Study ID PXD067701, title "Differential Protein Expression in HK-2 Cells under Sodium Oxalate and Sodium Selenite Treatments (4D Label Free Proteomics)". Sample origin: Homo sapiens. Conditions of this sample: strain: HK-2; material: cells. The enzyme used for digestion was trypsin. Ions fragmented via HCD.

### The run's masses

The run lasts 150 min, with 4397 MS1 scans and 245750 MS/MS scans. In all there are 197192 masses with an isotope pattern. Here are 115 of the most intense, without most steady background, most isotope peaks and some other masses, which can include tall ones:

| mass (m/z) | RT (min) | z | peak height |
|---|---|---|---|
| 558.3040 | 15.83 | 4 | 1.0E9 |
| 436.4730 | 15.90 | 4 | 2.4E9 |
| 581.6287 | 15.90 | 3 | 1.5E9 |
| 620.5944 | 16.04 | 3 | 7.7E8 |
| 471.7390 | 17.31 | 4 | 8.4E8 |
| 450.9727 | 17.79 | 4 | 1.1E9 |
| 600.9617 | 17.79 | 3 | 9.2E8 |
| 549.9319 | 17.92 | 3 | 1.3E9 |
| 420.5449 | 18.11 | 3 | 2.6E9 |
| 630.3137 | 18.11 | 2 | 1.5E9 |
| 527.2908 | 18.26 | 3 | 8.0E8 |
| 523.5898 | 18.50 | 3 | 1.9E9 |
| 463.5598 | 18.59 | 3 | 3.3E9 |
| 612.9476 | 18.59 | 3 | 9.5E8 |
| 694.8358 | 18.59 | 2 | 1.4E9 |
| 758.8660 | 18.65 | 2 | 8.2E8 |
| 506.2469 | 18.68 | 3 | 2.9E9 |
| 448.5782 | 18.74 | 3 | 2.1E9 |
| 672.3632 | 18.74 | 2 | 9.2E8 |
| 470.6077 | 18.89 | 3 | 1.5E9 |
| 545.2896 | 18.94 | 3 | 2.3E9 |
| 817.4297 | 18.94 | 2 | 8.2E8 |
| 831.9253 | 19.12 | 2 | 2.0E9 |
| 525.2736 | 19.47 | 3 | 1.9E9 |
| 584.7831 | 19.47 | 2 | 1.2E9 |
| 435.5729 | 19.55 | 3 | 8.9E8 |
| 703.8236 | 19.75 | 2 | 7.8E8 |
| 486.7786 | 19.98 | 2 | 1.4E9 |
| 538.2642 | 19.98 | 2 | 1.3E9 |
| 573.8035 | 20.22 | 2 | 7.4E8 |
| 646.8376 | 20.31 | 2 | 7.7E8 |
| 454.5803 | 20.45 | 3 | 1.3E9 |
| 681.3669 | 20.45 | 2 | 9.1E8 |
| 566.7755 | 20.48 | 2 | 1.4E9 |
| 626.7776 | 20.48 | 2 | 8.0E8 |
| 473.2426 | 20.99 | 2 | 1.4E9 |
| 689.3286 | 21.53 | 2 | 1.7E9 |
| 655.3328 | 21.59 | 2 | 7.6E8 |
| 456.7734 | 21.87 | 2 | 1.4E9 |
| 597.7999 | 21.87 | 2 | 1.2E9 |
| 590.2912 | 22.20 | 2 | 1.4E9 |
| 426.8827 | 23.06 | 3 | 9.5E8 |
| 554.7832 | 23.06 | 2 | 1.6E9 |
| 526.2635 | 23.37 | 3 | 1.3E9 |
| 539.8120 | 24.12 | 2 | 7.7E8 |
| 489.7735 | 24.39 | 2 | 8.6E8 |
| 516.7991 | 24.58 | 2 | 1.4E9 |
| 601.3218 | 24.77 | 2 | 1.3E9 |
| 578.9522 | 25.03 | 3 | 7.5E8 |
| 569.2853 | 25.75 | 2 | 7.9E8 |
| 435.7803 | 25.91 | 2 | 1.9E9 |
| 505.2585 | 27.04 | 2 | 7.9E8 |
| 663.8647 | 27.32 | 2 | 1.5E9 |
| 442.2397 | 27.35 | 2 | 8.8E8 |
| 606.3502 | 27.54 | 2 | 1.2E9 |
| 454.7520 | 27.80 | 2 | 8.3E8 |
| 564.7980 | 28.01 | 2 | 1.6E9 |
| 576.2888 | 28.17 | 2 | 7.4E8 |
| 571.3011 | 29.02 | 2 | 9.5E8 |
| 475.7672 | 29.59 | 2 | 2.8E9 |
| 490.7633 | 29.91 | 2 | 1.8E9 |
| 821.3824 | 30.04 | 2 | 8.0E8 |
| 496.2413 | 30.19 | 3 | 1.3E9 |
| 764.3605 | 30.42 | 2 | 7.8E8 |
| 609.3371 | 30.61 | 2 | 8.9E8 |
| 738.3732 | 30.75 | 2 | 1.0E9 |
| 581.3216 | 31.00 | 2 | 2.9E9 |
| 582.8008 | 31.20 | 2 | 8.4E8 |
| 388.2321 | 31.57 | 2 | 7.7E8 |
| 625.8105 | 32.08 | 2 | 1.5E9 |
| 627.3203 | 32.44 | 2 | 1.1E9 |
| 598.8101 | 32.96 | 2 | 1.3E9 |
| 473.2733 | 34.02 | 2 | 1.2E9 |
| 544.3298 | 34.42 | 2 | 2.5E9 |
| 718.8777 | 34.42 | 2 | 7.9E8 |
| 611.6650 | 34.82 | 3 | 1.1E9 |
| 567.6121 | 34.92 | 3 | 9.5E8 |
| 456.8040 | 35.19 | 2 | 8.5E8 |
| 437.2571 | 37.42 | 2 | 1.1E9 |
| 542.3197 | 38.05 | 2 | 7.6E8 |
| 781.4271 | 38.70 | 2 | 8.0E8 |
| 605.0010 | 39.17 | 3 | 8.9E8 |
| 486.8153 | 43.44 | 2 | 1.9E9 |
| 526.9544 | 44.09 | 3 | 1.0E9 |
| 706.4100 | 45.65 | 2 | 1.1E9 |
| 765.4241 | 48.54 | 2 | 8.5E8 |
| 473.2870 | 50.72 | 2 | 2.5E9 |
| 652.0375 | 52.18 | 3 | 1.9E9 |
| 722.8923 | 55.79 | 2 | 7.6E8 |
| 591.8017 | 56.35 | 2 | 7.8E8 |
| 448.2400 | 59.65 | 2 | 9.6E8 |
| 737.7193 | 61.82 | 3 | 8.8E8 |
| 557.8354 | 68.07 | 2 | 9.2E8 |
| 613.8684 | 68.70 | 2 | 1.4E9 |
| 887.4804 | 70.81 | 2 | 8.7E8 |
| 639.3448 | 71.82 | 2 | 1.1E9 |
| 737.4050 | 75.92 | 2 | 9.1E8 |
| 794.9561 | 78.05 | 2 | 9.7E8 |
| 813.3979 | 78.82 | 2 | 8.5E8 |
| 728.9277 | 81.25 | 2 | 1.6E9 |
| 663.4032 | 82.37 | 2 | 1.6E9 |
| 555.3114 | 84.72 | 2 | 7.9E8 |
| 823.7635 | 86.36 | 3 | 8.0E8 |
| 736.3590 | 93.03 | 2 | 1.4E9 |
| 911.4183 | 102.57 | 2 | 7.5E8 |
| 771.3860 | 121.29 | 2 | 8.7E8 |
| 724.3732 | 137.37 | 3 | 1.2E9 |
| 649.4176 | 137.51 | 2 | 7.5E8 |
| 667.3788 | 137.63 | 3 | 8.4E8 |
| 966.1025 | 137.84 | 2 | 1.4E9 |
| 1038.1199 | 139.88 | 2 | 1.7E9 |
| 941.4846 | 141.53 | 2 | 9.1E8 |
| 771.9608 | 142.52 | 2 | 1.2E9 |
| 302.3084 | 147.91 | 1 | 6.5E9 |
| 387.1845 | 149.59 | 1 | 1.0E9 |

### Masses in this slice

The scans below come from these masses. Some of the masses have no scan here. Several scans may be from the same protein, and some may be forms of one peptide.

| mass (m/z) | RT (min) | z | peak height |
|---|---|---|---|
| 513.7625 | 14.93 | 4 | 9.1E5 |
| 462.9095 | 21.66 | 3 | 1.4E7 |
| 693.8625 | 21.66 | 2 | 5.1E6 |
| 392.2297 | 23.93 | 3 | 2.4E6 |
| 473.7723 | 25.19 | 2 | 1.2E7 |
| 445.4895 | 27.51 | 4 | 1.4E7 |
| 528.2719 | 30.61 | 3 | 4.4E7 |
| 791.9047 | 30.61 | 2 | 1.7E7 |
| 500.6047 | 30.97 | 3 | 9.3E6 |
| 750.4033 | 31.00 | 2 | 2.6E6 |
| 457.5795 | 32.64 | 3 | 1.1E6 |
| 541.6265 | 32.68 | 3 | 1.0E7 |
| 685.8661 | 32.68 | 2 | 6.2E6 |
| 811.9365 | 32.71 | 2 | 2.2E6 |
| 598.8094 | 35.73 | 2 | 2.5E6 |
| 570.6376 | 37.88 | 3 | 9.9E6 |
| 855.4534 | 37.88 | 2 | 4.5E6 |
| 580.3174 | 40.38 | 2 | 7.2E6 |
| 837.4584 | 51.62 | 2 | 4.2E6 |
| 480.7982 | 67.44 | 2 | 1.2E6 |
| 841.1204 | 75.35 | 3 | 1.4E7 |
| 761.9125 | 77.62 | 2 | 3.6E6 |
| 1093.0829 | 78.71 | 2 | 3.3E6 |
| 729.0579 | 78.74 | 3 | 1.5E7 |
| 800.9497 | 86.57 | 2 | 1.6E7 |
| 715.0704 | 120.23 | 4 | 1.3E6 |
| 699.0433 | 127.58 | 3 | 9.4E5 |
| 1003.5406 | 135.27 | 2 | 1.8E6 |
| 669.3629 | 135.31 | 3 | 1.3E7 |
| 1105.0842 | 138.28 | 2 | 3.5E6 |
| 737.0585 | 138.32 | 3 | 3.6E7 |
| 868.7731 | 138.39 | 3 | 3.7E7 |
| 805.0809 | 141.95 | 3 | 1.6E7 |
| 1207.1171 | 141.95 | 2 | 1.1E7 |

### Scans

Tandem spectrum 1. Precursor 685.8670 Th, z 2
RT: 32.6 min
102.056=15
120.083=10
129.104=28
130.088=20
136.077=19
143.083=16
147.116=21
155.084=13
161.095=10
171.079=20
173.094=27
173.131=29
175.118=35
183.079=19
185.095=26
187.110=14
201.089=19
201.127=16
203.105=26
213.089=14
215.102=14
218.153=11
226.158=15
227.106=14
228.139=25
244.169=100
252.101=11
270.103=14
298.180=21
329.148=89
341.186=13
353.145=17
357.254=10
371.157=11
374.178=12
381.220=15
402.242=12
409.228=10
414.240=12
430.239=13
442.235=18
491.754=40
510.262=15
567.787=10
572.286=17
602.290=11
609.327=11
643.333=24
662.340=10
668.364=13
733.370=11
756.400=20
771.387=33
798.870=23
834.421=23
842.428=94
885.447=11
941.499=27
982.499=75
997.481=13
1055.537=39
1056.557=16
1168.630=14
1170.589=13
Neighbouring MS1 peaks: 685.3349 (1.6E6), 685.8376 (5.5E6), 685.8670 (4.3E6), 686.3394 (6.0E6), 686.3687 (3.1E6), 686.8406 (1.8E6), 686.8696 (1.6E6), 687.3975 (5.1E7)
Match: TTLNVAQAYYAR
Reliability: very high, 99%
Protein: Unconventional myosin-Ib (MYO1B, O43795)
Fragment ions: 136.077 immonium Y | 175.118 y1 | 185.095 b2-H2O | 203.105 b2 | 298.180 b3-H2O | 402.242 a4 | 409.228 y3 | 430.239 b4 | 572.286 y4 | 643.333 y5 | 771.387 y6 | 842.428 y7 | 941.499 y8 | 1055.537 y9 | 1168.630 y10

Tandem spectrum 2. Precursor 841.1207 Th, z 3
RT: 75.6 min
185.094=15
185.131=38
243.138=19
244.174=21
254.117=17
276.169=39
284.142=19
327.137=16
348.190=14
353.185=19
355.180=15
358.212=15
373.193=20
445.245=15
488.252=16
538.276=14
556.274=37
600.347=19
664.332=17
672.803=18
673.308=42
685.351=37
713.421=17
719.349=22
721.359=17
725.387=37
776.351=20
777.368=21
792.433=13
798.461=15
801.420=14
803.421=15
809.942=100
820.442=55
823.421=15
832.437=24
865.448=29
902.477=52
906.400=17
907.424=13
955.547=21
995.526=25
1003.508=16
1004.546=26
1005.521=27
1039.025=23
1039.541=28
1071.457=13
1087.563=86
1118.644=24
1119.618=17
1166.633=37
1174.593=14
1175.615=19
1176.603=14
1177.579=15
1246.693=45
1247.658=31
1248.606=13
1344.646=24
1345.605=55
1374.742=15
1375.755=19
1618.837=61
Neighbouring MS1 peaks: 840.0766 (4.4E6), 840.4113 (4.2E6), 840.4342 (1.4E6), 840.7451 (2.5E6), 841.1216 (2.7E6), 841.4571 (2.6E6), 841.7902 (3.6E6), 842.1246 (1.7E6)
Match: ALYPSSVGQPFQGAYLEINKNPK
Reliability: very high, 99%
Protein: Unconventional myosin-Ib (MYO1B, O43795)
Fragment ions: 185.131 b2 | 348.190 b3 | 358.212 y3 | 445.245 b4 | 556.274 int(PSSVGQ) | 600.347 y5 | 713.421 y6 | 801.420 y14-NH3^2 | 809.942 y14^2 | 865.448 y15-NH3^2 | 902.477 y16^2 | 955.547 y8 | 995.526 y18^2 | 1039.025 y19^2 | 1087.563 y20^2 | 1246.693 y11 | 1374.742 y12 | 1375.755 y12 iso1 | 1618.837 y14

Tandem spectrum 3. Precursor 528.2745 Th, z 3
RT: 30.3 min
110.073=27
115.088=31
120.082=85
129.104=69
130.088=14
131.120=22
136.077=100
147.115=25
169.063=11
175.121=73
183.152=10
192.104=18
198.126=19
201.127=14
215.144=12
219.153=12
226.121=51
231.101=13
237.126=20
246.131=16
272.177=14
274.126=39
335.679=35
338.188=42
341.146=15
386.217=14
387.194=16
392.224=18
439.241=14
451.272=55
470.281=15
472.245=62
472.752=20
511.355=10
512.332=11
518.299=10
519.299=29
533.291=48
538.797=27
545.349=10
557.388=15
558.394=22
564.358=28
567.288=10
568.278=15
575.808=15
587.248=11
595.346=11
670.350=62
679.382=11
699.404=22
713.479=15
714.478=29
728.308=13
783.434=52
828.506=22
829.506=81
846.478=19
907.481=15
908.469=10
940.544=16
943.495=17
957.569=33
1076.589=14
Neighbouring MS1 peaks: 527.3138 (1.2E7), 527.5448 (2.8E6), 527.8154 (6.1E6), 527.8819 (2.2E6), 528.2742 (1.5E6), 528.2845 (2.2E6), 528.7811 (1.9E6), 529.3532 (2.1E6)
Match: EGFVDKNNDLLYR
Reliability: very high, 99%
Protein: Unconventional myosin-Ib (MYO1B, O43795)
Fragment ions: 120.082 immonium F | 136.077 immonium Y | 169.063 b2-H2O | 175.121 y1 | 338.188 y2 | 451.272 y3 | 564.358 y4 | 567.288 y9-NH3^2 | 575.808 y9^2 | 679.382 y5 | 907.481 y7

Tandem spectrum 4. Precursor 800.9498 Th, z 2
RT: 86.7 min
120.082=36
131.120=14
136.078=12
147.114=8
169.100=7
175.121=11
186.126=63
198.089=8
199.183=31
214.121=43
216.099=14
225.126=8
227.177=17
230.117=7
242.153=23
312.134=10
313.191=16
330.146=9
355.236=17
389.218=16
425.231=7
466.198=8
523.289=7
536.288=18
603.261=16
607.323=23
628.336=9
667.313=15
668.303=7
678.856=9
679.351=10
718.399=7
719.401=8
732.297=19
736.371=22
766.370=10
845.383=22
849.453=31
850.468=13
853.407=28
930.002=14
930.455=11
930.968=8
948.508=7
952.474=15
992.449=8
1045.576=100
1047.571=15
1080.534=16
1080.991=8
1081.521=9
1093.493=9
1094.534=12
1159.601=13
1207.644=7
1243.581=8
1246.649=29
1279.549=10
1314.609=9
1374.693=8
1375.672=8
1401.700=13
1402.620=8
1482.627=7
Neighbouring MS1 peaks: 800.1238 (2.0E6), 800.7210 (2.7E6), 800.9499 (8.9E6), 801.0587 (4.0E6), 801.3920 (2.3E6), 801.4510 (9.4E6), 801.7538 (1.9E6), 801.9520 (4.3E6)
Match: LLQSNPVLEAFGNAK
Reliability: very high, 99%
Protein: Unconventional myosin-Ib (MYO1B, O43795) (or a close relative)
Fragment ions: 120.082 immonium F | 147.114 y1 | 198.089 int(QS-H2O) | 199.183 a2 | 216.099 int(QS) | 227.177 b2 | 242.153 int(LQ) | 312.134 int(QSN-H2O) | 330.146 int(QSN) | 355.236 b3 | 389.218 y4 | 425.231 y8^2 | 523.289 y10^2 | 536.288 y5 | 607.323 y6 | 678.856 y13-H2O^2 | 679.351 y13-NH3^2 | 736.371 y7 | 849.453 y8 | 948.508 y9 | 1045.576 y10 | 1159.601 y11 | 1246.649 y12 | 1374.693 y13
Probable second peptide in the scan: NVVFVDMGHSAYQVSVC[Carbamidomethyl]AFNR, charge 3, m/z 800.72; its peaks: 175.121 y1 | 214.121 b2 | 313.191 b3 | 766.370 y6 | 853.407 y7 | 952.474 y8 | 1080.534 y9

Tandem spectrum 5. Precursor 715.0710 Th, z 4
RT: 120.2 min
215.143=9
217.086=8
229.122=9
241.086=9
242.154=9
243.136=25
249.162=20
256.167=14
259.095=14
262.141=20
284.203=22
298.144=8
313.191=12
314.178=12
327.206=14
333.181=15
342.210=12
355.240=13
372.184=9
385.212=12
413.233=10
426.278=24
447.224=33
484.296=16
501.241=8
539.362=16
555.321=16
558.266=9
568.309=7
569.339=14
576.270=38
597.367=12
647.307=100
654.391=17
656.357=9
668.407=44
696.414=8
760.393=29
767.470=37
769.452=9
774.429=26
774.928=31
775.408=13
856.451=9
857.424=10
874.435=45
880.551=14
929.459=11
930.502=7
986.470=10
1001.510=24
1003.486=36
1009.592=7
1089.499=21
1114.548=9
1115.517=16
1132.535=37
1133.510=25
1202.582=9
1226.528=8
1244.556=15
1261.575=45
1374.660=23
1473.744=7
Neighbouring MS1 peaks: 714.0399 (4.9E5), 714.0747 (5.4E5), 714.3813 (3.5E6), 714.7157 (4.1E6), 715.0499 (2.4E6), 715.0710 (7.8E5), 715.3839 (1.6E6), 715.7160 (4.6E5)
Match: IYQLMDHSNMDC[Carbamidomethyl]FIC[Carbamidomethyl]C[Carbamidomethyl]ILSHGDK
Reliability: low, 60%
Other possibilities: something else (low, 40%)
Protein: Caspase-8 (CASP8, Q14790), if the peptide is right
Fragment ions: 249.162 a2 | 262.141 y2 | 385.212 y7^2 | 929.459 y8 | 1089.499 y9 | 1202.582 y10
Probable second peptide in the scan: VAIAALEVLEEENLAENADK, charge 3, m/z 714.38; its peaks: 333.181 y3 | 426.278 b5 | 447.224 y4 | 539.362 b6 | 576.270 y5 | 647.307 y6 | 668.407 b7 | 760.393 y7 | 767.470 b8 | 874.435 y8 | 1374.660 y12

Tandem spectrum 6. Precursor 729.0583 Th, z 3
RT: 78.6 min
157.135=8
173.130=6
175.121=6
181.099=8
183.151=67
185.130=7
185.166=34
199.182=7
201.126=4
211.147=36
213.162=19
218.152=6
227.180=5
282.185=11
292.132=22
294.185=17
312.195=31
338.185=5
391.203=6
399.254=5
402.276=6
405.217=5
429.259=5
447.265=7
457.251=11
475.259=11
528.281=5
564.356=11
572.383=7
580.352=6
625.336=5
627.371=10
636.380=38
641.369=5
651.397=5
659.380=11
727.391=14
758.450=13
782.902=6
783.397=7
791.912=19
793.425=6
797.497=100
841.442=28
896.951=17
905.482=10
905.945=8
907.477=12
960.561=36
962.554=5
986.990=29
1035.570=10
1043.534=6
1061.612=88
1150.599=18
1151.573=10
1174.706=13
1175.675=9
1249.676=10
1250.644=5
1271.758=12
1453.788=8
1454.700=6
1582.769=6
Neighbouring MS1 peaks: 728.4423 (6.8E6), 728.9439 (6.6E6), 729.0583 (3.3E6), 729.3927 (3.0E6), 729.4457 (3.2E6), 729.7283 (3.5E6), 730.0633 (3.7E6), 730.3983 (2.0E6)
Against scan 3, the neutral mass is about 602.35 Da heavier. The peaks in common include that scan's y1, y2, y4 and y7.
Match: VLYQVEGFVDKNNDLLYR
Reliability: very high, 99%
Protein: Unconventional myosin-Ib (MYO1B, O43795)
Fragment ions: 175.121 y1 | 185.166 a2 | 213.162 b2 | 338.185 y2 | 391.203 int(YQV) | 405.217 int(LYQ) | 564.356 y4 | 625.336 y10^2 | 727.391 y12^2 | 782.902 y13-H2O^2 | 783.397 y13-NH3^2 | 791.912 y13^2 | 793.425 y6 | 841.442 y14^2 | 896.951 y15-NH3^2 | 905.482 y15^2 | 907.477 y7 | 986.990 y16^2 | 1035.570 b9 | 1043.534 y17^2 | 1150.599 b10 | 1249.676 y10 | 1582.769 y13
Probable second peptide in the scan: LAPITYPQGLALAK, charge 2, m/z 728.44; its peaks: 185.130 b2 | 218.152 y2 | 282.185 b3 | 402.276 y4 | 572.383 y6 | 659.380 b6 | 797.497 y8 | 960.561 y9 | 1061.612 y10

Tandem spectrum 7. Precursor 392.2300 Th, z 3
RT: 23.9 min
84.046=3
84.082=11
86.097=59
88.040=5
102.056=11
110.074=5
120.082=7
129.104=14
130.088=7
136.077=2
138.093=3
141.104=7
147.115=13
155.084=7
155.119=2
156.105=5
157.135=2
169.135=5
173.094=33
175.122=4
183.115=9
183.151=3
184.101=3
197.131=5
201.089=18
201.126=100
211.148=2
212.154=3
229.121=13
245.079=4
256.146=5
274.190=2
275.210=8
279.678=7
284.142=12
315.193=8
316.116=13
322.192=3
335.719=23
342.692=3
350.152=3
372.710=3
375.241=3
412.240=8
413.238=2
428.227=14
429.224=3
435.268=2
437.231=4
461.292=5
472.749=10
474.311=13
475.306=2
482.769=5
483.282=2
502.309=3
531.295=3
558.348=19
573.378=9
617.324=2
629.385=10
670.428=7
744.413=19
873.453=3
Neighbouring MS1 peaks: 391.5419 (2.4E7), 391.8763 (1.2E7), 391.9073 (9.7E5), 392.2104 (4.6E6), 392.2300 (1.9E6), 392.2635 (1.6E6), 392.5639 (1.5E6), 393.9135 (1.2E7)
Match: LPPDHLVEVR
Reliability: very low, 30%
Other possibilities: something else (moderate, 70%)
Protein: Oxysterol-binding protein-related protein 11 (OSBPL11, Q9BXB4), if the peptide is right
Fragment ions: 84.046 immonium E-H2O | 86.097 immonium L/I | 88.040 immonium D | 102.056 immonium E | 110.074 immonium H | 175.122 y1 | 183.151 a2 | 211.148 b2 | 274.190 y2 | 482.769 y8^2 | 502.309 y4 | 531.295 y9^2

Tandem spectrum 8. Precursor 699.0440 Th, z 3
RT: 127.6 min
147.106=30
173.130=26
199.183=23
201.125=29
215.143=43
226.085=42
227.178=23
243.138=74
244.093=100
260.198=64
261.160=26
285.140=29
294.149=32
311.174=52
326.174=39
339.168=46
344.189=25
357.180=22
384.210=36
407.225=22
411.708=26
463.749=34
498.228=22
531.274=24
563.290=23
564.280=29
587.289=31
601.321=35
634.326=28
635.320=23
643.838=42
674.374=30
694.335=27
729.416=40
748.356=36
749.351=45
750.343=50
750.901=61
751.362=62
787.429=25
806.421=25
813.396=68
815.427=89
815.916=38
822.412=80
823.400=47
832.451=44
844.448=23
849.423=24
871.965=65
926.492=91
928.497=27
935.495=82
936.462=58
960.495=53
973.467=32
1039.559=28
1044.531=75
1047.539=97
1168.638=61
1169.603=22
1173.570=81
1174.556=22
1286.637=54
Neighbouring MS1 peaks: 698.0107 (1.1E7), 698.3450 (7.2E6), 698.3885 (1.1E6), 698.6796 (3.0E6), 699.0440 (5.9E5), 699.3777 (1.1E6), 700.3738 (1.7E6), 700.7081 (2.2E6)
Match: FHVFYQLLSGASEELLNK
Reliability: very high, 99%
Protein: Unconventional myosin-Ib (MYO1B, O43795)
Fragment ions: 261.160 y2 | 285.140 b2 | 384.210 b3 | 411.708 b6^2 | 531.274 b4 | 694.335 b5 | 815.427 y7-NH3 | 822.412 b6 | 832.451 y7 | 935.495 b7 | 960.495 y9 | 1047.539 y10

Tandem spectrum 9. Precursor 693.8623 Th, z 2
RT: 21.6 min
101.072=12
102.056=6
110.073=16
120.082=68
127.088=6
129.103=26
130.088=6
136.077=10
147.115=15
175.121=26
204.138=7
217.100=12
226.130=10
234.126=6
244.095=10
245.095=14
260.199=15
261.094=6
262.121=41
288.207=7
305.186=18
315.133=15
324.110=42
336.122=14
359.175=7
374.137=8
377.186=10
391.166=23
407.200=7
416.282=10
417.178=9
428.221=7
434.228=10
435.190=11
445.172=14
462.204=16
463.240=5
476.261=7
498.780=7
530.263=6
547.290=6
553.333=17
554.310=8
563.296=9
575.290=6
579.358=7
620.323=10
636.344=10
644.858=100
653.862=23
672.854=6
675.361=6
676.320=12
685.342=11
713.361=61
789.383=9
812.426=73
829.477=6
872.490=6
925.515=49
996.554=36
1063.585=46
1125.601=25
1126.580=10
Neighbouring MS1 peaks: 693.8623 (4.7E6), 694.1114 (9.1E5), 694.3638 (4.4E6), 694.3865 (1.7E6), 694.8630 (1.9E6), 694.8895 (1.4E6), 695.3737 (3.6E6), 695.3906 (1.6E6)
Match: FNEALVC[Carbamidomethyl]HQIR
Reliability: very high, 99%
Protein: Unconventional myosin-Ib (MYO1B, O43795)
Fragment ions: 101.072 immonium Q | 102.056 immonium E | 110.073 immonium H | 120.082 immonium F | 175.121 y1 | 234.126 a2 | 244.095 int(NE) | 245.095 b2-NH3 | 262.121 b2 | 288.207 y2 | 315.133 int(NEA) | 374.137 b3-NH3 | 391.166 b3 | 428.221 int(NEAL) | 445.172 b4-NH3 | 462.204 b4 | 498.780 y8^2 | 553.333 y4 | 575.290 b5 | 620.323 y10^2 | 685.342 precursor-NH3^2 | 713.361 y5 | 812.426 y6 | 925.515 y7 | 996.554 y8 | 1125.601 y9

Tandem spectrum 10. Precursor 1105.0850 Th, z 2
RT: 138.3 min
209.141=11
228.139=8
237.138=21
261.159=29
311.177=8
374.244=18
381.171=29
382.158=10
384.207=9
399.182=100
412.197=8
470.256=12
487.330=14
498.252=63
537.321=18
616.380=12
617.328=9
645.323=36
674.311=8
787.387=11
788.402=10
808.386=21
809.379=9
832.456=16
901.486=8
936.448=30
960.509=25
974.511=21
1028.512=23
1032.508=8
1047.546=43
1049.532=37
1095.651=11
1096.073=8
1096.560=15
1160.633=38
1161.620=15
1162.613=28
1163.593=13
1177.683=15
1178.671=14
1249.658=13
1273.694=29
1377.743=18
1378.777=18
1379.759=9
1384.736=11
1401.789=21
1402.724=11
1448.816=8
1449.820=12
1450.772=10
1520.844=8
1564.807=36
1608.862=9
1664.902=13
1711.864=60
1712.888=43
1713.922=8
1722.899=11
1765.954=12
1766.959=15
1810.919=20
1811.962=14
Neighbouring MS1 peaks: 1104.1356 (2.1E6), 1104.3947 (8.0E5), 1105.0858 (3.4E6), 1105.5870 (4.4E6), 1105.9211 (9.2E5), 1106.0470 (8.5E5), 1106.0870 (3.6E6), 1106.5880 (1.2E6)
Against scan 8, the neutral mass is about 114.05 Da heavier. Recurring here: that scan's y2, y7, y9 and y10. Moved by the same mass: scan 8's b2 to 399.182 (b3 here), b3 to 498.252 (b4 here), b4 to 645.323 (b5 here), b5 to 808.386 (b6 here), b6 to 936.448 (b7 here).
Match: NFHVFYQLLSGASEELLNK
Reliability: very high, 99%
Protein: Unconventional myosin-Ib (MYO1B, O43795)
Fragment ions: 209.141 int(HV-CO) | 228.139 int(LN) | 237.138 int(HV) | 261.159 y2 | 374.244 y3 | 381.171 b3-H2O | 382.158 b3-NH3 | 384.207 int(FHV) | 399.182 b3 | 470.256 a4 | 487.330 y4 | 498.252 b4 | 616.380 y5 | 617.328 a5 | 645.323 b5 | 788.402 b14-H2O^2 | 808.386 b6 | 832.456 y7 | 936.448 b7 | 960.509 y9 | 1032.508 b8-NH3 | 1047.546 y10 | 1049.532 b8 | 1096.073 precursor-H2O^2 | 1096.560 precursor-NH3^2 | 1160.633 y11 | 1162.613 b9 | 1249.658 b10 | 1384.736 y13-NH3 | 1401.789 y13

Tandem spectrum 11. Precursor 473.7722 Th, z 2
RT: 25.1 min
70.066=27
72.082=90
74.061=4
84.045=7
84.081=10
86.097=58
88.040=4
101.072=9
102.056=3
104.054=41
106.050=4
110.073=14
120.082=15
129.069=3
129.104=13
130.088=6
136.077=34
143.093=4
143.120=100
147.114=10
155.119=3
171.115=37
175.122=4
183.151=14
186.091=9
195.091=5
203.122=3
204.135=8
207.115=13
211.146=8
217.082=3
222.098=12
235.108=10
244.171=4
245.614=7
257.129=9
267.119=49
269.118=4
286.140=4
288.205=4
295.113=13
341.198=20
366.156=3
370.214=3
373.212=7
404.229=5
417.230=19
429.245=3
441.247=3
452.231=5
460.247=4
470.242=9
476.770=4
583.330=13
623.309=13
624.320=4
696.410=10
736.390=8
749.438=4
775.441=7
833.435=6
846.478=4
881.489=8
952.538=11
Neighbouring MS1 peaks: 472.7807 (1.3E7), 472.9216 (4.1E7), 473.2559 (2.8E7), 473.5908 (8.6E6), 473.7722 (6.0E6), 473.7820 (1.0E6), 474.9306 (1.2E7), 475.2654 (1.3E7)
Match: LPIYSPEK
Reliability: high, 90%
Protein: Unconventional myosin-Ib (MYO1B, O43795)
Fragment ions: 70.066 immonium P | 84.045 immonium E-H2O | 84.081 immonium K-NH3 | 86.097 immonium L/I | 102.056 immonium E | 129.104 y1-H2O | 130.088 y1-NH3 | 136.077 immonium Y | 147.114 y1 | 183.151 a2 | 211.146 b2 | 373.212 y3 | 417.230 y7^2 | 460.247 y4 | 623.309 y5 | 736.390 y6 | 833.435 y7

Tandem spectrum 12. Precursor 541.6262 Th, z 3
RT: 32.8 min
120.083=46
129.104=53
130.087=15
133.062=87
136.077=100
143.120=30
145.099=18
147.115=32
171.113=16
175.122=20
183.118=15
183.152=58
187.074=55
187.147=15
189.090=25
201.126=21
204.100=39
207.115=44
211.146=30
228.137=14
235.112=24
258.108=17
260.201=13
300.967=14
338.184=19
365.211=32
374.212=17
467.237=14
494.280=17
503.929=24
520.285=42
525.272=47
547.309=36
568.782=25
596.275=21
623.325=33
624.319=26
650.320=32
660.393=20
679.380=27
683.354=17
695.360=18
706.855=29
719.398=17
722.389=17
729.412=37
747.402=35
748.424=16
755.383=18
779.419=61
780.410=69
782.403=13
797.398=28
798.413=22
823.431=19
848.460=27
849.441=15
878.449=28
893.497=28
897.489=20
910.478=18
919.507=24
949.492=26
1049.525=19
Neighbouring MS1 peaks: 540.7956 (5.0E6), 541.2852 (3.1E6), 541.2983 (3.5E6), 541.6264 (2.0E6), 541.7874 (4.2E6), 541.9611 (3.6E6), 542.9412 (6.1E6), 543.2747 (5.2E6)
Against scan 11, the neutral mass is about 676.33 Da heavier. Recurring here: that scan's b2. Shifted by that mass, divided by the ion's charge: that scan's y1 to 823.431 (y6 here), y3 to 1049.525 (y8 here), y7^2 to 755.383 (y12^2 here).
Match: LPIYSPEKVEEYR
Reliability: very high, 99%
Protein: Unconventional myosin-Ib (MYO1B, O43795)
Fragment ions: 136.077 immonium Y | 175.122 y1 | 183.152 a2 | 211.146 b2 | 338.184 y2 | 374.212 int(PIY) | 503.929 y12^3 | 525.272 y8^2 | 568.782 y9^2 | 596.275 y4 | 650.320 y10^2 | 706.855 y11^2 | 755.383 y12^2 | 782.403 b7-H2O | 823.431 y6 | 1049.525 y8

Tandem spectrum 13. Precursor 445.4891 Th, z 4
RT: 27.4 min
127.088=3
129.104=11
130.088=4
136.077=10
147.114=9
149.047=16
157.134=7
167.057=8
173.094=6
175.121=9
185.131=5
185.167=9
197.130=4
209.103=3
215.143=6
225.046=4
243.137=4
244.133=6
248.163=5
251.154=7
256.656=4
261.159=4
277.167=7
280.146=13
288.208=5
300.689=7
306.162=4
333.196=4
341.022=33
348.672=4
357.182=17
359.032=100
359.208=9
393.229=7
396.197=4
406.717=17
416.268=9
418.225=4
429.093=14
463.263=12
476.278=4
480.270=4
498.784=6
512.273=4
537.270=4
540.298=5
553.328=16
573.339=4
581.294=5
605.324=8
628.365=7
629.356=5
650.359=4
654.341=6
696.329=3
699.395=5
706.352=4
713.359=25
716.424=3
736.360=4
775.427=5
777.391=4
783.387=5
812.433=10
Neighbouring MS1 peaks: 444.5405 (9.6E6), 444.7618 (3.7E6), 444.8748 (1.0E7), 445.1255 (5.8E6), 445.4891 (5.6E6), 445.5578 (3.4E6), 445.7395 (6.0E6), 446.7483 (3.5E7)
Compared with scan 9, the neutral mass is about 392.22 Da heavier. Recurring here: scan 9's y1, y2, y4, y5, y6 and y8^2. Moved by the same mass: that scan's b2 to 654.341 (b6 here), b3 to 783.387 (b7 here).
Match: AAHIFNEALVC[Carbamidomethyl]HQIR
Reliability: very high, 99%
Protein: Unconventional myosin-Ib (MYO1B, O43795)
Fragment ions: 175.121 y1 | 277.167 y4^2 | 280.146 b3 | 288.208 y2 | 348.672 y5-NH3^2 | 357.182 y5^2 | 393.229 b4 | 406.717 y6^2 | 416.268 y3 | 463.263 y7^2 | 498.784 y8^2 | 540.298 b5 | 553.328 y4 | 654.341 b6 | 696.329 y5-NH3 | 713.359 y5 | 783.387 b7 | 812.433 y6

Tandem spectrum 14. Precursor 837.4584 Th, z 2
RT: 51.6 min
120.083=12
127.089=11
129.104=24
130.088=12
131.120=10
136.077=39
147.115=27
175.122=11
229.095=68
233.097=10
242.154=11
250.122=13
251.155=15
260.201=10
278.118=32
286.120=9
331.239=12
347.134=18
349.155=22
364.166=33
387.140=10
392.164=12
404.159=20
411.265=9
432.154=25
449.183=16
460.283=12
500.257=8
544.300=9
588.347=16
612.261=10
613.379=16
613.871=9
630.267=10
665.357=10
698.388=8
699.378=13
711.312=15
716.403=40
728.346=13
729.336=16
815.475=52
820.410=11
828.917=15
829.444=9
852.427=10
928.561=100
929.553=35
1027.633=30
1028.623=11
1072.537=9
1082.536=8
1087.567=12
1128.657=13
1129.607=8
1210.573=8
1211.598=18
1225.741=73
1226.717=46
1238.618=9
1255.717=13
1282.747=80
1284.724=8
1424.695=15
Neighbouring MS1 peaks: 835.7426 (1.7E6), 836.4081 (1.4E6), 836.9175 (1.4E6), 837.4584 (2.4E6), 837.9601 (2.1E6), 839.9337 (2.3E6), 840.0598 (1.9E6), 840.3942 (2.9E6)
Match: GGNYGPTVLVQQEALK
Reliability: very high, 99%
Protein: Branched-chain-amino-acid aminotransferase, mitochondrial (BCAT2, O15382)
Fragment ions: 129.104 y1-H2O | 130.088 y1-NH3 | 136.077 immonium Y | 147.115 y1 | 229.095 b3 | 250.122 int(NY-CO) | 260.201 y2 | 278.118 int(NY) | 331.239 y3 | 364.166 a4 | 392.164 b4 | 411.265 int(PTVL) | 432.154 b5-NH3 | 449.183 b5 | 460.283 y4 | 588.347 y5 | 613.379 y11^2 | 630.267 b7-NH3 | 698.388 y6-H2O | 699.378 y6-NH3 | 716.403 y6 | 728.346 b8-H2O | 729.336 b8-NH3 | 815.475 y7 | 928.561 y8 | 1027.633 y9 | 1225.741 y11 | 1282.747 y12

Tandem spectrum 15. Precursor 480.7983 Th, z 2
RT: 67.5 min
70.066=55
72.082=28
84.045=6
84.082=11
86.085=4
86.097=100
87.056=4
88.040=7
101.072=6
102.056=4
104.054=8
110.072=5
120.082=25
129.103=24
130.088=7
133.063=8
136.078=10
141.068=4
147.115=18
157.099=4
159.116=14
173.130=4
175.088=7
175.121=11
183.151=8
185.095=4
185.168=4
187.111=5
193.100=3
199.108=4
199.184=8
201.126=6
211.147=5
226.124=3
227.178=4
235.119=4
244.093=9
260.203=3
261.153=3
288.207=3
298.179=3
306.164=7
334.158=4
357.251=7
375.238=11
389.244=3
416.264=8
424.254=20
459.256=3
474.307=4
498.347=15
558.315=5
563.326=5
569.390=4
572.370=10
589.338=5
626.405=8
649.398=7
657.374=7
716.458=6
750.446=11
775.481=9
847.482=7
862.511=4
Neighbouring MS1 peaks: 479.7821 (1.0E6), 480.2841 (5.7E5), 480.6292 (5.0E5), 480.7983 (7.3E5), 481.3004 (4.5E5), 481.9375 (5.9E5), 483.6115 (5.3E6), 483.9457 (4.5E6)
Match: LPTFILEK
Reliability: high, 90%
Protein: Oxysterol-binding protein-related protein 11 (OSBPL11, Q9BXB4) (or a close relative)
Fragment ions: 70.066 immonium P | 84.045 immonium E-H2O | 84.082 immonium K-NH3 | 86.097 immonium L/I | 102.056 immonium E | 120.082 immonium F | 129.103 y1-H2O | 130.088 y1-NH3 | 147.115 y1 | 183.151 a2 | 199.108 int(PT) | 199.184 int(IL-CO) | 211.147 b2 | 227.178 int(IL) | 389.244 y3 | 424.254 y7^2 | 649.398 y5 | 750.446 y6

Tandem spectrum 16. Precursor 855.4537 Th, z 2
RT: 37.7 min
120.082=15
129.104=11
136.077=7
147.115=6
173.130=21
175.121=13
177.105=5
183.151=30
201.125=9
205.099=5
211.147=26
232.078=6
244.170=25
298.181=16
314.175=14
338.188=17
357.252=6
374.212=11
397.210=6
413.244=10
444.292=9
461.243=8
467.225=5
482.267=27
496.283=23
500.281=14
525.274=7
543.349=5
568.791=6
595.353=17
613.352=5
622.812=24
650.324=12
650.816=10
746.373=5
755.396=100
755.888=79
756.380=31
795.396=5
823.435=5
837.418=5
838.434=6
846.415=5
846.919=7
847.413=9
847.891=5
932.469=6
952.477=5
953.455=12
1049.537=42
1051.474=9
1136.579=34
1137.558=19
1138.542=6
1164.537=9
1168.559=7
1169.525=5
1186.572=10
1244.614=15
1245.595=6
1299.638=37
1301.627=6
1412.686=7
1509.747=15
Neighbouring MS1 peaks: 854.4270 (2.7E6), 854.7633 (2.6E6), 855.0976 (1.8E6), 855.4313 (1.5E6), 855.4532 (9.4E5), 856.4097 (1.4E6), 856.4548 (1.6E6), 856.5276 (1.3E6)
Compared with scan 12, the neutral mass is about 87.04 Da heavier. Recurring here: scan 12's y1, y2, y6, y8, y8^2, y9^2, y10^2 and y12^2. Shifted by that mass: that scan's b2 to 298.181 (b3 here).
Match: SLPIYSPEKVEEYR
Reliability: very high, 99%
Protein: Unconventional myosin-Ib (MYO1B, O43795)
Fragment ions: 136.077 immonium Y | 173.130 a2 | 175.121 y1 | 201.125 b2 | 298.181 b3 | 338.188 y2 | 374.212 int(PIY) | 461.243 int(PIYS) | 467.225 y3 | 525.274 y8^2 | 568.791 y9^2 | 650.324 y10^2 | 746.373 y12-H2O^2 | 755.396 y12^2 | 823.435 y6 | 846.919 precursor-NH3^2 | 952.477 y7 | 1049.537 y8 | 1136.579 y9 | 1299.638 y10 | 1412.686 y11 | 1509.747 y12

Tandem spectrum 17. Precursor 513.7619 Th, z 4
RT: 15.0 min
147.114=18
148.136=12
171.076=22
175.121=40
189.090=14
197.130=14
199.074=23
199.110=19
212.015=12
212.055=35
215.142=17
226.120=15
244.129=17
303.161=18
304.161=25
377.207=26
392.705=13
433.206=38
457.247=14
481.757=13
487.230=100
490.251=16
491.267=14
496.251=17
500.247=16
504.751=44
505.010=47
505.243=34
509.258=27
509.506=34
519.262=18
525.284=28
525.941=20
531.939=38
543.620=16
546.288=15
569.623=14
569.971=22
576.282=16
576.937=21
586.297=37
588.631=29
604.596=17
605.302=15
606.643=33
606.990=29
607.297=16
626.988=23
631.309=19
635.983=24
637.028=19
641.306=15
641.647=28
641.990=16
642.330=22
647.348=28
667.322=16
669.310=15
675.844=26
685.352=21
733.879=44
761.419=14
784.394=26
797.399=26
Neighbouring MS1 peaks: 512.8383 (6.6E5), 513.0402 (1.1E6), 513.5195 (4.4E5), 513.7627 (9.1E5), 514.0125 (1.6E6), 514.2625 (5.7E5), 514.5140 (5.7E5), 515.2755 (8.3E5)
Match: ESEIDKATEHKHTLEER
Reliability: very high, 99%
Protein: Oxysterol-binding protein-related protein 11 (OSBPL11, Q9BXB4)
Fragment ions: 175.121 y1 | 189.090 a2 | 199.074 b2-H2O | 304.161 y2 | 392.705 y6^2 | 433.206 y3 | 496.251 int(TEHK) | 509.258 precursor-H2O^4 | 509.506 precursor-NH3^4 | 525.284 y8^2 | 531.939 y13^3 | 546.288 y4 | 569.623 y14^3 | 631.309 y10-H2O^2 | 641.647 y16^3 | 647.348 y5 | 667.322 y11-NH3^2 | 675.844 y11^2 | 784.394 y6 | 797.399 y13^2

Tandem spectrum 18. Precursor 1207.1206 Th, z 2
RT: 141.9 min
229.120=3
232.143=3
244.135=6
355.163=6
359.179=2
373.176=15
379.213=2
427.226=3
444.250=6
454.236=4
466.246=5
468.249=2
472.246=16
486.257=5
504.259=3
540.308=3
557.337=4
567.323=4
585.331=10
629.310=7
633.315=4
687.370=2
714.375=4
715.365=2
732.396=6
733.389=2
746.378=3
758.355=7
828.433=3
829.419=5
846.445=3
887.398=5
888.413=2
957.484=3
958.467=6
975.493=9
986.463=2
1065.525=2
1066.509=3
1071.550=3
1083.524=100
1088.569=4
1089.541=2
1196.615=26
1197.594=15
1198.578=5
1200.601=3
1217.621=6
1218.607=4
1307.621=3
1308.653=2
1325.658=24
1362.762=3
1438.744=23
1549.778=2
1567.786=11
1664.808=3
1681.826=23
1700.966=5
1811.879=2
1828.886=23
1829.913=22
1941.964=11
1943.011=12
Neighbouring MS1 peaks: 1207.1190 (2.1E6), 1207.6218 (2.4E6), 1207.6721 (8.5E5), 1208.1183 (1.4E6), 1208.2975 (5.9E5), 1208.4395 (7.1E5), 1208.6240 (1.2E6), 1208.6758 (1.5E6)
Match: SGVEVLFNELEIPVEEYSFGR
Reliability: very high, 99%
Protein: Unconventional myosin-Ib (MYO1B, O43795)
Fragment ions: 229.120 int(VE) | 232.143 y2 | 244.135 b3 | 355.163 b4-H2O | 373.176 b4 | 379.213 y3 | 444.250 a5 | 454.236 b5-H2O | 466.246 y4 | 472.246 b5 | 557.337 a6 | 567.323 b6-H2O | 585.331 b6 | 629.310 y5 | 732.396 b7 | 758.355 y6 | 828.433 b8-H2O | 829.419 b8-NH3 | 846.445 b8 | 887.398 y7 | 957.484 b9-H2O | 958.467 b9-NH3 | 975.493 b9 | 986.463 y8 | 1071.550 b10-NH3 | 1083.524 y9 | 1088.569 b10 | 1196.615 y10 | 1200.601 b11-NH3 | 1217.621 b11 | 1325.658 y11 | 1438.744 y12 | 1549.778 y13-H2O | 1567.786 y13 | 1664.808 y14-NH3 | 1681.826 y14 | 1811.879 y15-NH3 | 1828.886 y15 | 1941.964 y16

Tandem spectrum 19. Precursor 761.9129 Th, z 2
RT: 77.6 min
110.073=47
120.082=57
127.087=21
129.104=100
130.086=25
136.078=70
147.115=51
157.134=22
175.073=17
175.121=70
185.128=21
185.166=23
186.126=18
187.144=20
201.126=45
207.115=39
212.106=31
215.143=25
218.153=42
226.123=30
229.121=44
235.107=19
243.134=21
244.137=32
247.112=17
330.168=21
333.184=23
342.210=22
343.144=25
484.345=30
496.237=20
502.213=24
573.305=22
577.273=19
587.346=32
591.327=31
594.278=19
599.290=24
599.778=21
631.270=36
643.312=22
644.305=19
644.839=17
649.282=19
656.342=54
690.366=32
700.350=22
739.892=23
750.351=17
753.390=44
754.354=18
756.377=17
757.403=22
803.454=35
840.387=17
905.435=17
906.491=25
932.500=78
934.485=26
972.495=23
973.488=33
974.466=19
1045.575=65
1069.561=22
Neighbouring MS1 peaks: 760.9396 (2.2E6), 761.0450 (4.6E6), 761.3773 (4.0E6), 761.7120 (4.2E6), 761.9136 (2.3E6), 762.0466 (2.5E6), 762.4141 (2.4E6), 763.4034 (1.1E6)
Match: SFDKLELLEC[Carbamidomethyl]IR
Reliability: very high, 99%
Protein: Branched-chain-amino-acid aminotransferase, mitochondrial (BCAT2, O15382)
Fragment ions: 120.082 immonium F | 175.121 y1 | 207.115 a2 | 235.107 b2 | 573.305 b5-H2O | 577.273 y4 | 587.346 y9^2 | 591.327 b5 | 644.839 y10^2 | 690.366 y5 | 753.390 precursor-NH3^2 | 803.454 y6 | 932.500 y7 | 1045.575 y8

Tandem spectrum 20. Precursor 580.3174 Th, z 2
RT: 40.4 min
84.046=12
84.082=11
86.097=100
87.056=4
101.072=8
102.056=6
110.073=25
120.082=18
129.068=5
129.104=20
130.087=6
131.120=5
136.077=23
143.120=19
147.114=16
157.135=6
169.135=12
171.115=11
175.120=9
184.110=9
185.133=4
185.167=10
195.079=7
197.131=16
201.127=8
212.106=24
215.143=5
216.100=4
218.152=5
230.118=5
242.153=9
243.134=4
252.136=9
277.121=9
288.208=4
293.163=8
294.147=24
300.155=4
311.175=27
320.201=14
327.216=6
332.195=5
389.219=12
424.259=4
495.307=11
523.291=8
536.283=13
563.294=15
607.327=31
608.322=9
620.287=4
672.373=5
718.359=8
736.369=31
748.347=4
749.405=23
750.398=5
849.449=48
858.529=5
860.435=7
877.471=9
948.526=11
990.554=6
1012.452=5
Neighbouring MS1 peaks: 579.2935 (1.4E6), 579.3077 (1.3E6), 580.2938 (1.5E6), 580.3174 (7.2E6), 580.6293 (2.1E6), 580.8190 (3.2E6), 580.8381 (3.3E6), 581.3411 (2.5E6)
Compared with scan 4, the neutral mass is about 441.26 Da lighter. The peaks in common include scan 4's y1, y4, y5, y6, y7, y8, y9 and y10^2.
Match: NPVLEAFGNAK
Reliability: very high, 99%
Protein: Unconventional myosin-Ib (MYO1B, O43795) (or a close relative)
Fragment ions: 84.046 immonium E-H2O | 84.082 immonium K-NH3 | 86.097 immonium L/I | 87.056 a1 | 102.056 immonium E | 120.082 immonium F | 129.104 y1-H2O | 130.087 y1-NH3 | 147.114 y1 | 169.135 int(PV-CO) | 184.110 a2 | 195.079 b2-NH3 | 197.131 int(PV) | 201.127 y2-NH3 | 212.106 b2 | 215.143 int(LE-CO) | 218.152 y2 | 243.134 int(LE) | 293.163 b3-H2O | 294.147 b3-NH3 | 311.175 b3 | 332.195 y3 | 389.219 y4 | 424.259 b4 | 523.291 y10^2 | 536.283 y5 | 607.327 y6 | 718.359 y7-H2O | 736.369 y7 | 849.449 y8 | 948.526 y9

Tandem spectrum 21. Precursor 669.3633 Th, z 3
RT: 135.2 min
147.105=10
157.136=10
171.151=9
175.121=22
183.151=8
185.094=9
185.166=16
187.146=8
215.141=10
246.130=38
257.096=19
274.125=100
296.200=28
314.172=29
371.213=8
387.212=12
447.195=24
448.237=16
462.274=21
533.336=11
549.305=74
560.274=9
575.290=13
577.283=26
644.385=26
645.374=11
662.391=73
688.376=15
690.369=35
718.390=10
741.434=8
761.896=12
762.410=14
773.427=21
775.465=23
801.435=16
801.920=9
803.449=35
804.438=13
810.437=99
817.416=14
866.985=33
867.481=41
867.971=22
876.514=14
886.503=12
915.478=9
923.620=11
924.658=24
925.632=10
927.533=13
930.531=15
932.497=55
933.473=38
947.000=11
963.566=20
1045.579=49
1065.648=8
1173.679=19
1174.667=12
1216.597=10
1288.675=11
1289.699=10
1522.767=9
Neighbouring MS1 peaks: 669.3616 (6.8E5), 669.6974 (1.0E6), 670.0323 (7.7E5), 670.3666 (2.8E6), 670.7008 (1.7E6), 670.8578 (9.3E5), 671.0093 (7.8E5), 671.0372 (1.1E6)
Relative to scan 19, the neutral mass is about 483.26 Da heavier. Recurring here: scan 19's y1, y4, y5, y6, y7 and y8.
Match: LC[Carbamidomethyl]LPSFDKLELLEC[Carbamidomethyl]IR
Reliability: very high, 99%
Protein: Branched-chain-amino-acid aminotransferase, mitochondrial (BCAT2, O15382)
Fragment ions: 175.121 y1 | 185.094 int(PS) | 246.130 a2 | 274.125 b2 | 387.212 b3 | 447.195 int(PSFD) | 448.237 y3 | 575.290 int(PSFDK) | 577.283 y4 | 688.376 int(PSFDKL) | 690.369 y5 | 718.390 y11^2 | 761.896 y12^2 | 801.435 y13-H2O^2 | 801.920 y13-NH3^2 | 803.449 y6 | 810.437 y13^2 | 866.985 y14^2 | 867.481 y14^2 iso1 | 915.478 y7-NH3 | 932.497 y7 | 947.000 y15^2 | 1045.579 y8 | 1173.679 y9

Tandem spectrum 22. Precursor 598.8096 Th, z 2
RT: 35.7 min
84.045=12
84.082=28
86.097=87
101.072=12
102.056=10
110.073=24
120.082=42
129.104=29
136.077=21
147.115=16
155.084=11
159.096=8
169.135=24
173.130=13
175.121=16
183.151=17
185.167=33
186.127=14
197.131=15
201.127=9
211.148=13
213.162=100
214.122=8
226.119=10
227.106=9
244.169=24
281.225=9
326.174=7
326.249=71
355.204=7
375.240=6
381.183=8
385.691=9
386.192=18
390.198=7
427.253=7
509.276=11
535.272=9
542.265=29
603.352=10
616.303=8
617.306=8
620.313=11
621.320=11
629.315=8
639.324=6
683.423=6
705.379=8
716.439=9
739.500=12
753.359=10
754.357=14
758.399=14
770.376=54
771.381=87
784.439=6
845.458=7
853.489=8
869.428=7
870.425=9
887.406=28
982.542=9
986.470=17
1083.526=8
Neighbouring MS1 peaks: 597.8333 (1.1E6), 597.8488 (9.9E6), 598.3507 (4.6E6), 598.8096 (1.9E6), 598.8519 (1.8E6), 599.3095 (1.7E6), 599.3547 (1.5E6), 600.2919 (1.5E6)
Relative to scan 18, this peptide measures about 1216.62 Da lighter. Recurring here: that scan's y5, y7, y8 and y9.
Match: IPVEEYSFGR
Reliability: moderate, 75%
Other possibilities: something else (very low, 25%)
Protein: Unconventional myosin-Ib (MYO1B, O43795), if the peptide is right
Fragment ions: 84.045 immonium E-H2O | 86.097 immonium L/I | 102.056 immonium E | 120.082 immonium F | 136.077 immonium Y | 175.121 y1 | 183.151 a2 | 211.148 b2 | 326.174 int(PVE) | 542.265 y9^2 | 629.315 y5 | 887.406 y7 | 986.470 y8 | 1083.526 y9

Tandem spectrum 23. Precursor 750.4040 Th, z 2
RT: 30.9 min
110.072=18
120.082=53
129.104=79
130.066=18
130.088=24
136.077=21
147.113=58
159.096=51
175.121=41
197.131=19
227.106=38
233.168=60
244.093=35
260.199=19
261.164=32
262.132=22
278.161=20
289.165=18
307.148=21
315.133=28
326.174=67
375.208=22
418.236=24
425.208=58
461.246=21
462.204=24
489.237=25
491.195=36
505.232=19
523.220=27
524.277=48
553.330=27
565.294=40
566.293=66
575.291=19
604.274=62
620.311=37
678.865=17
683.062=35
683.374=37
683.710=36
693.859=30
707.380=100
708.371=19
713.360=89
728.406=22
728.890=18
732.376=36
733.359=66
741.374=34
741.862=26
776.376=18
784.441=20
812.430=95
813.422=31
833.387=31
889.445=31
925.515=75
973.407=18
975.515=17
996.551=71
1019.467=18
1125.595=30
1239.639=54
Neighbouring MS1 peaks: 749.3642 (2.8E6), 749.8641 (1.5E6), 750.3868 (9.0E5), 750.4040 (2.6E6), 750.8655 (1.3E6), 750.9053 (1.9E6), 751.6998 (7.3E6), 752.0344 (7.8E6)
Against scan 9, this peptide measures about 113.08 Da heavier. Recurring here: that scan's y1, y4, y5, y6, y7, y8 and y9. Moved by the same mass: that scan's b2 to 375.208 (b3 here), b4 to 575.291 (b5 here).
Match: IFNEALVC[Carbamidomethyl]HQIR
Reliability: very high, 99%
Protein: Unconventional myosin-Ib (MYO1B, O43795)
Fragment ions: 110.072 immonium H | 120.082 immonium F | 175.121 y1 | 233.168 a2 | 261.164 b2 | 315.133 int(NEA) | 375.208 b3 | 462.204 int(FNEA) | 553.330 y4 | 575.291 b5 | 693.859 y11^2 | 713.360 y5 | 812.430 y6 | 925.515 y7 | 996.551 y8 | 1125.595 y9 | 1239.639 y10

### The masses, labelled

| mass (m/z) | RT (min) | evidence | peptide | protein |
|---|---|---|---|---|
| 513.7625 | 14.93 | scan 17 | ESEIDKATEHKHTLEER | OSBPL11 |
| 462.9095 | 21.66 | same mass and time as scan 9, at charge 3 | FNEALVC[Carbamidomethyl]HQIR | MYO1B |
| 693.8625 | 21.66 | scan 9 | FNEALVC[Carbamidomethyl]HQIR | MYO1B |
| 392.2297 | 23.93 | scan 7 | LPPDHLVEVR (only a guess) | OSBPL11, if the peptide is right |
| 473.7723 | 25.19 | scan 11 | LPIYSPEK | MYO1B |
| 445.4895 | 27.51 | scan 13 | AAHIFNEALVC[Carbamidomethyl]HQIR | MYO1B |
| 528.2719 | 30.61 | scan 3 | EGFVDKNNDLLYR | MYO1B |
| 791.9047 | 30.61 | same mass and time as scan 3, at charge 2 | EGFVDKNNDLLYR | MYO1B |
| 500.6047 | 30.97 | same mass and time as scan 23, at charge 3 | IFNEALVC[Carbamidomethyl]HQIR | MYO1B |
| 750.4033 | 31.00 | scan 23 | IFNEALVC[Carbamidomethyl]HQIR | MYO1B |
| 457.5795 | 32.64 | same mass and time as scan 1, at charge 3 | TTLNVAQAYYAR | MYO1B |
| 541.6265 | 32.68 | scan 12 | LPIYSPEKVEEYR | MYO1B |
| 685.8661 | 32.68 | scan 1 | TTLNVAQAYYAR | MYO1B |
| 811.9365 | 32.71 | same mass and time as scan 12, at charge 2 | LPIYSPEKVEEYR | MYO1B |
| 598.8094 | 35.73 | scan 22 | IPVEEYSFGR (uncertain) | MYO1B, if the peptide is right |
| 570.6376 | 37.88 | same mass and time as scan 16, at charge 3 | SLPIYSPEKVEEYR | MYO1B |
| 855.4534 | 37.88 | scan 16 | SLPIYSPEKVEEYR | MYO1B |
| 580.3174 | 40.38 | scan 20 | NPVLEAFGNAK | MYO1B (or a close relative) |
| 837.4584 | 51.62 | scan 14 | GGNYGPTVLVQQEALK | BCAT2 |
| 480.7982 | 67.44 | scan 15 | LPTFILEK | OSBPL11 (or a close relative) |
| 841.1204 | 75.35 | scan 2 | ALYPSSVGQPFQGAYLEINKNPK | MYO1B |
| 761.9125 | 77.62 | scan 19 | SFDKLELLEC[Carbamidomethyl]IR | BCAT2 |
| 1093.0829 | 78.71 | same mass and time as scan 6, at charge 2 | VLYQVEGFVDKNNDLLYR | MYO1B |
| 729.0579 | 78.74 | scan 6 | VLYQVEGFVDKNNDLLYR | MYO1B |
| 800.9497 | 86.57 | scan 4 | LLQSNPVLEAFGNAK | MYO1B (or a close relative) |
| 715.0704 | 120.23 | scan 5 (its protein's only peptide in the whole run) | IYQLMDHSNMDC[Carbamidomethyl]FIC[Carbamidomethyl]C[Carbamidomethyl]ILSHGDK (uncertain) | CASP8, if the peptide is right (rests on one peptide) |
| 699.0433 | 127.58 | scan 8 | FHVFYQLLSGASEELLNK | MYO1B |
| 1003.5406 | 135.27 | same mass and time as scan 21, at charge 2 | LC[Carbamidomethyl]LPSFDKLELLEC[Carbamidomethyl]IR | BCAT2 |
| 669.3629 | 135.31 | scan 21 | LC[Carbamidomethyl]LPSFDKLELLEC[Carbamidomethyl]IR | BCAT2 |
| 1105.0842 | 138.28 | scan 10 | NFHVFYQLLSGASEELLNK | MYO1B |
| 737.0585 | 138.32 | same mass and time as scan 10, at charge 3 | NFHVFYQLLSGASEELLNK | MYO1B |
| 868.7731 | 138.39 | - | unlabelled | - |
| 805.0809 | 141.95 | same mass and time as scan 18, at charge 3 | SGVEVLFNELEIPVEEYSFGR | MYO1B |
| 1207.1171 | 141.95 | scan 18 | SGVEVLFNELEIPVEEYSFGR | MYO1B |

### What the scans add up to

- Scans 1, 2, 3, 4, 6, 8, 9, 10, 11, 12, 13, 16, 18, 20 and 23: 15 peptides of Unconventional myosin-Ib (MYO1B, O43795). These scans cover residues 60-73, 142-156, 204-222, 338-349, 519-536, 603-617, 662-682 and 953-975 of its 1136 residues. 2 of the peptides could also come from a close relative. Scan 22 may belong here too.
- Scans 14, 19 and 21: 3 peptides of Branched-chain-amino-acid aminotransferase, mitochondrial (BCAT2, O15382). These scans cover residues 134-149 and 231-246 of its 392 residues.
- Scans 15 and 17: 2 peptides of Oxysterol-binding protein-related protein 11 (OSBPL11, Q9BXB4). These scans cover residues 388-395 and 687-703 of its 747 residues. 1 of the peptides could also come from a close relative. Scan 7 may belong here too.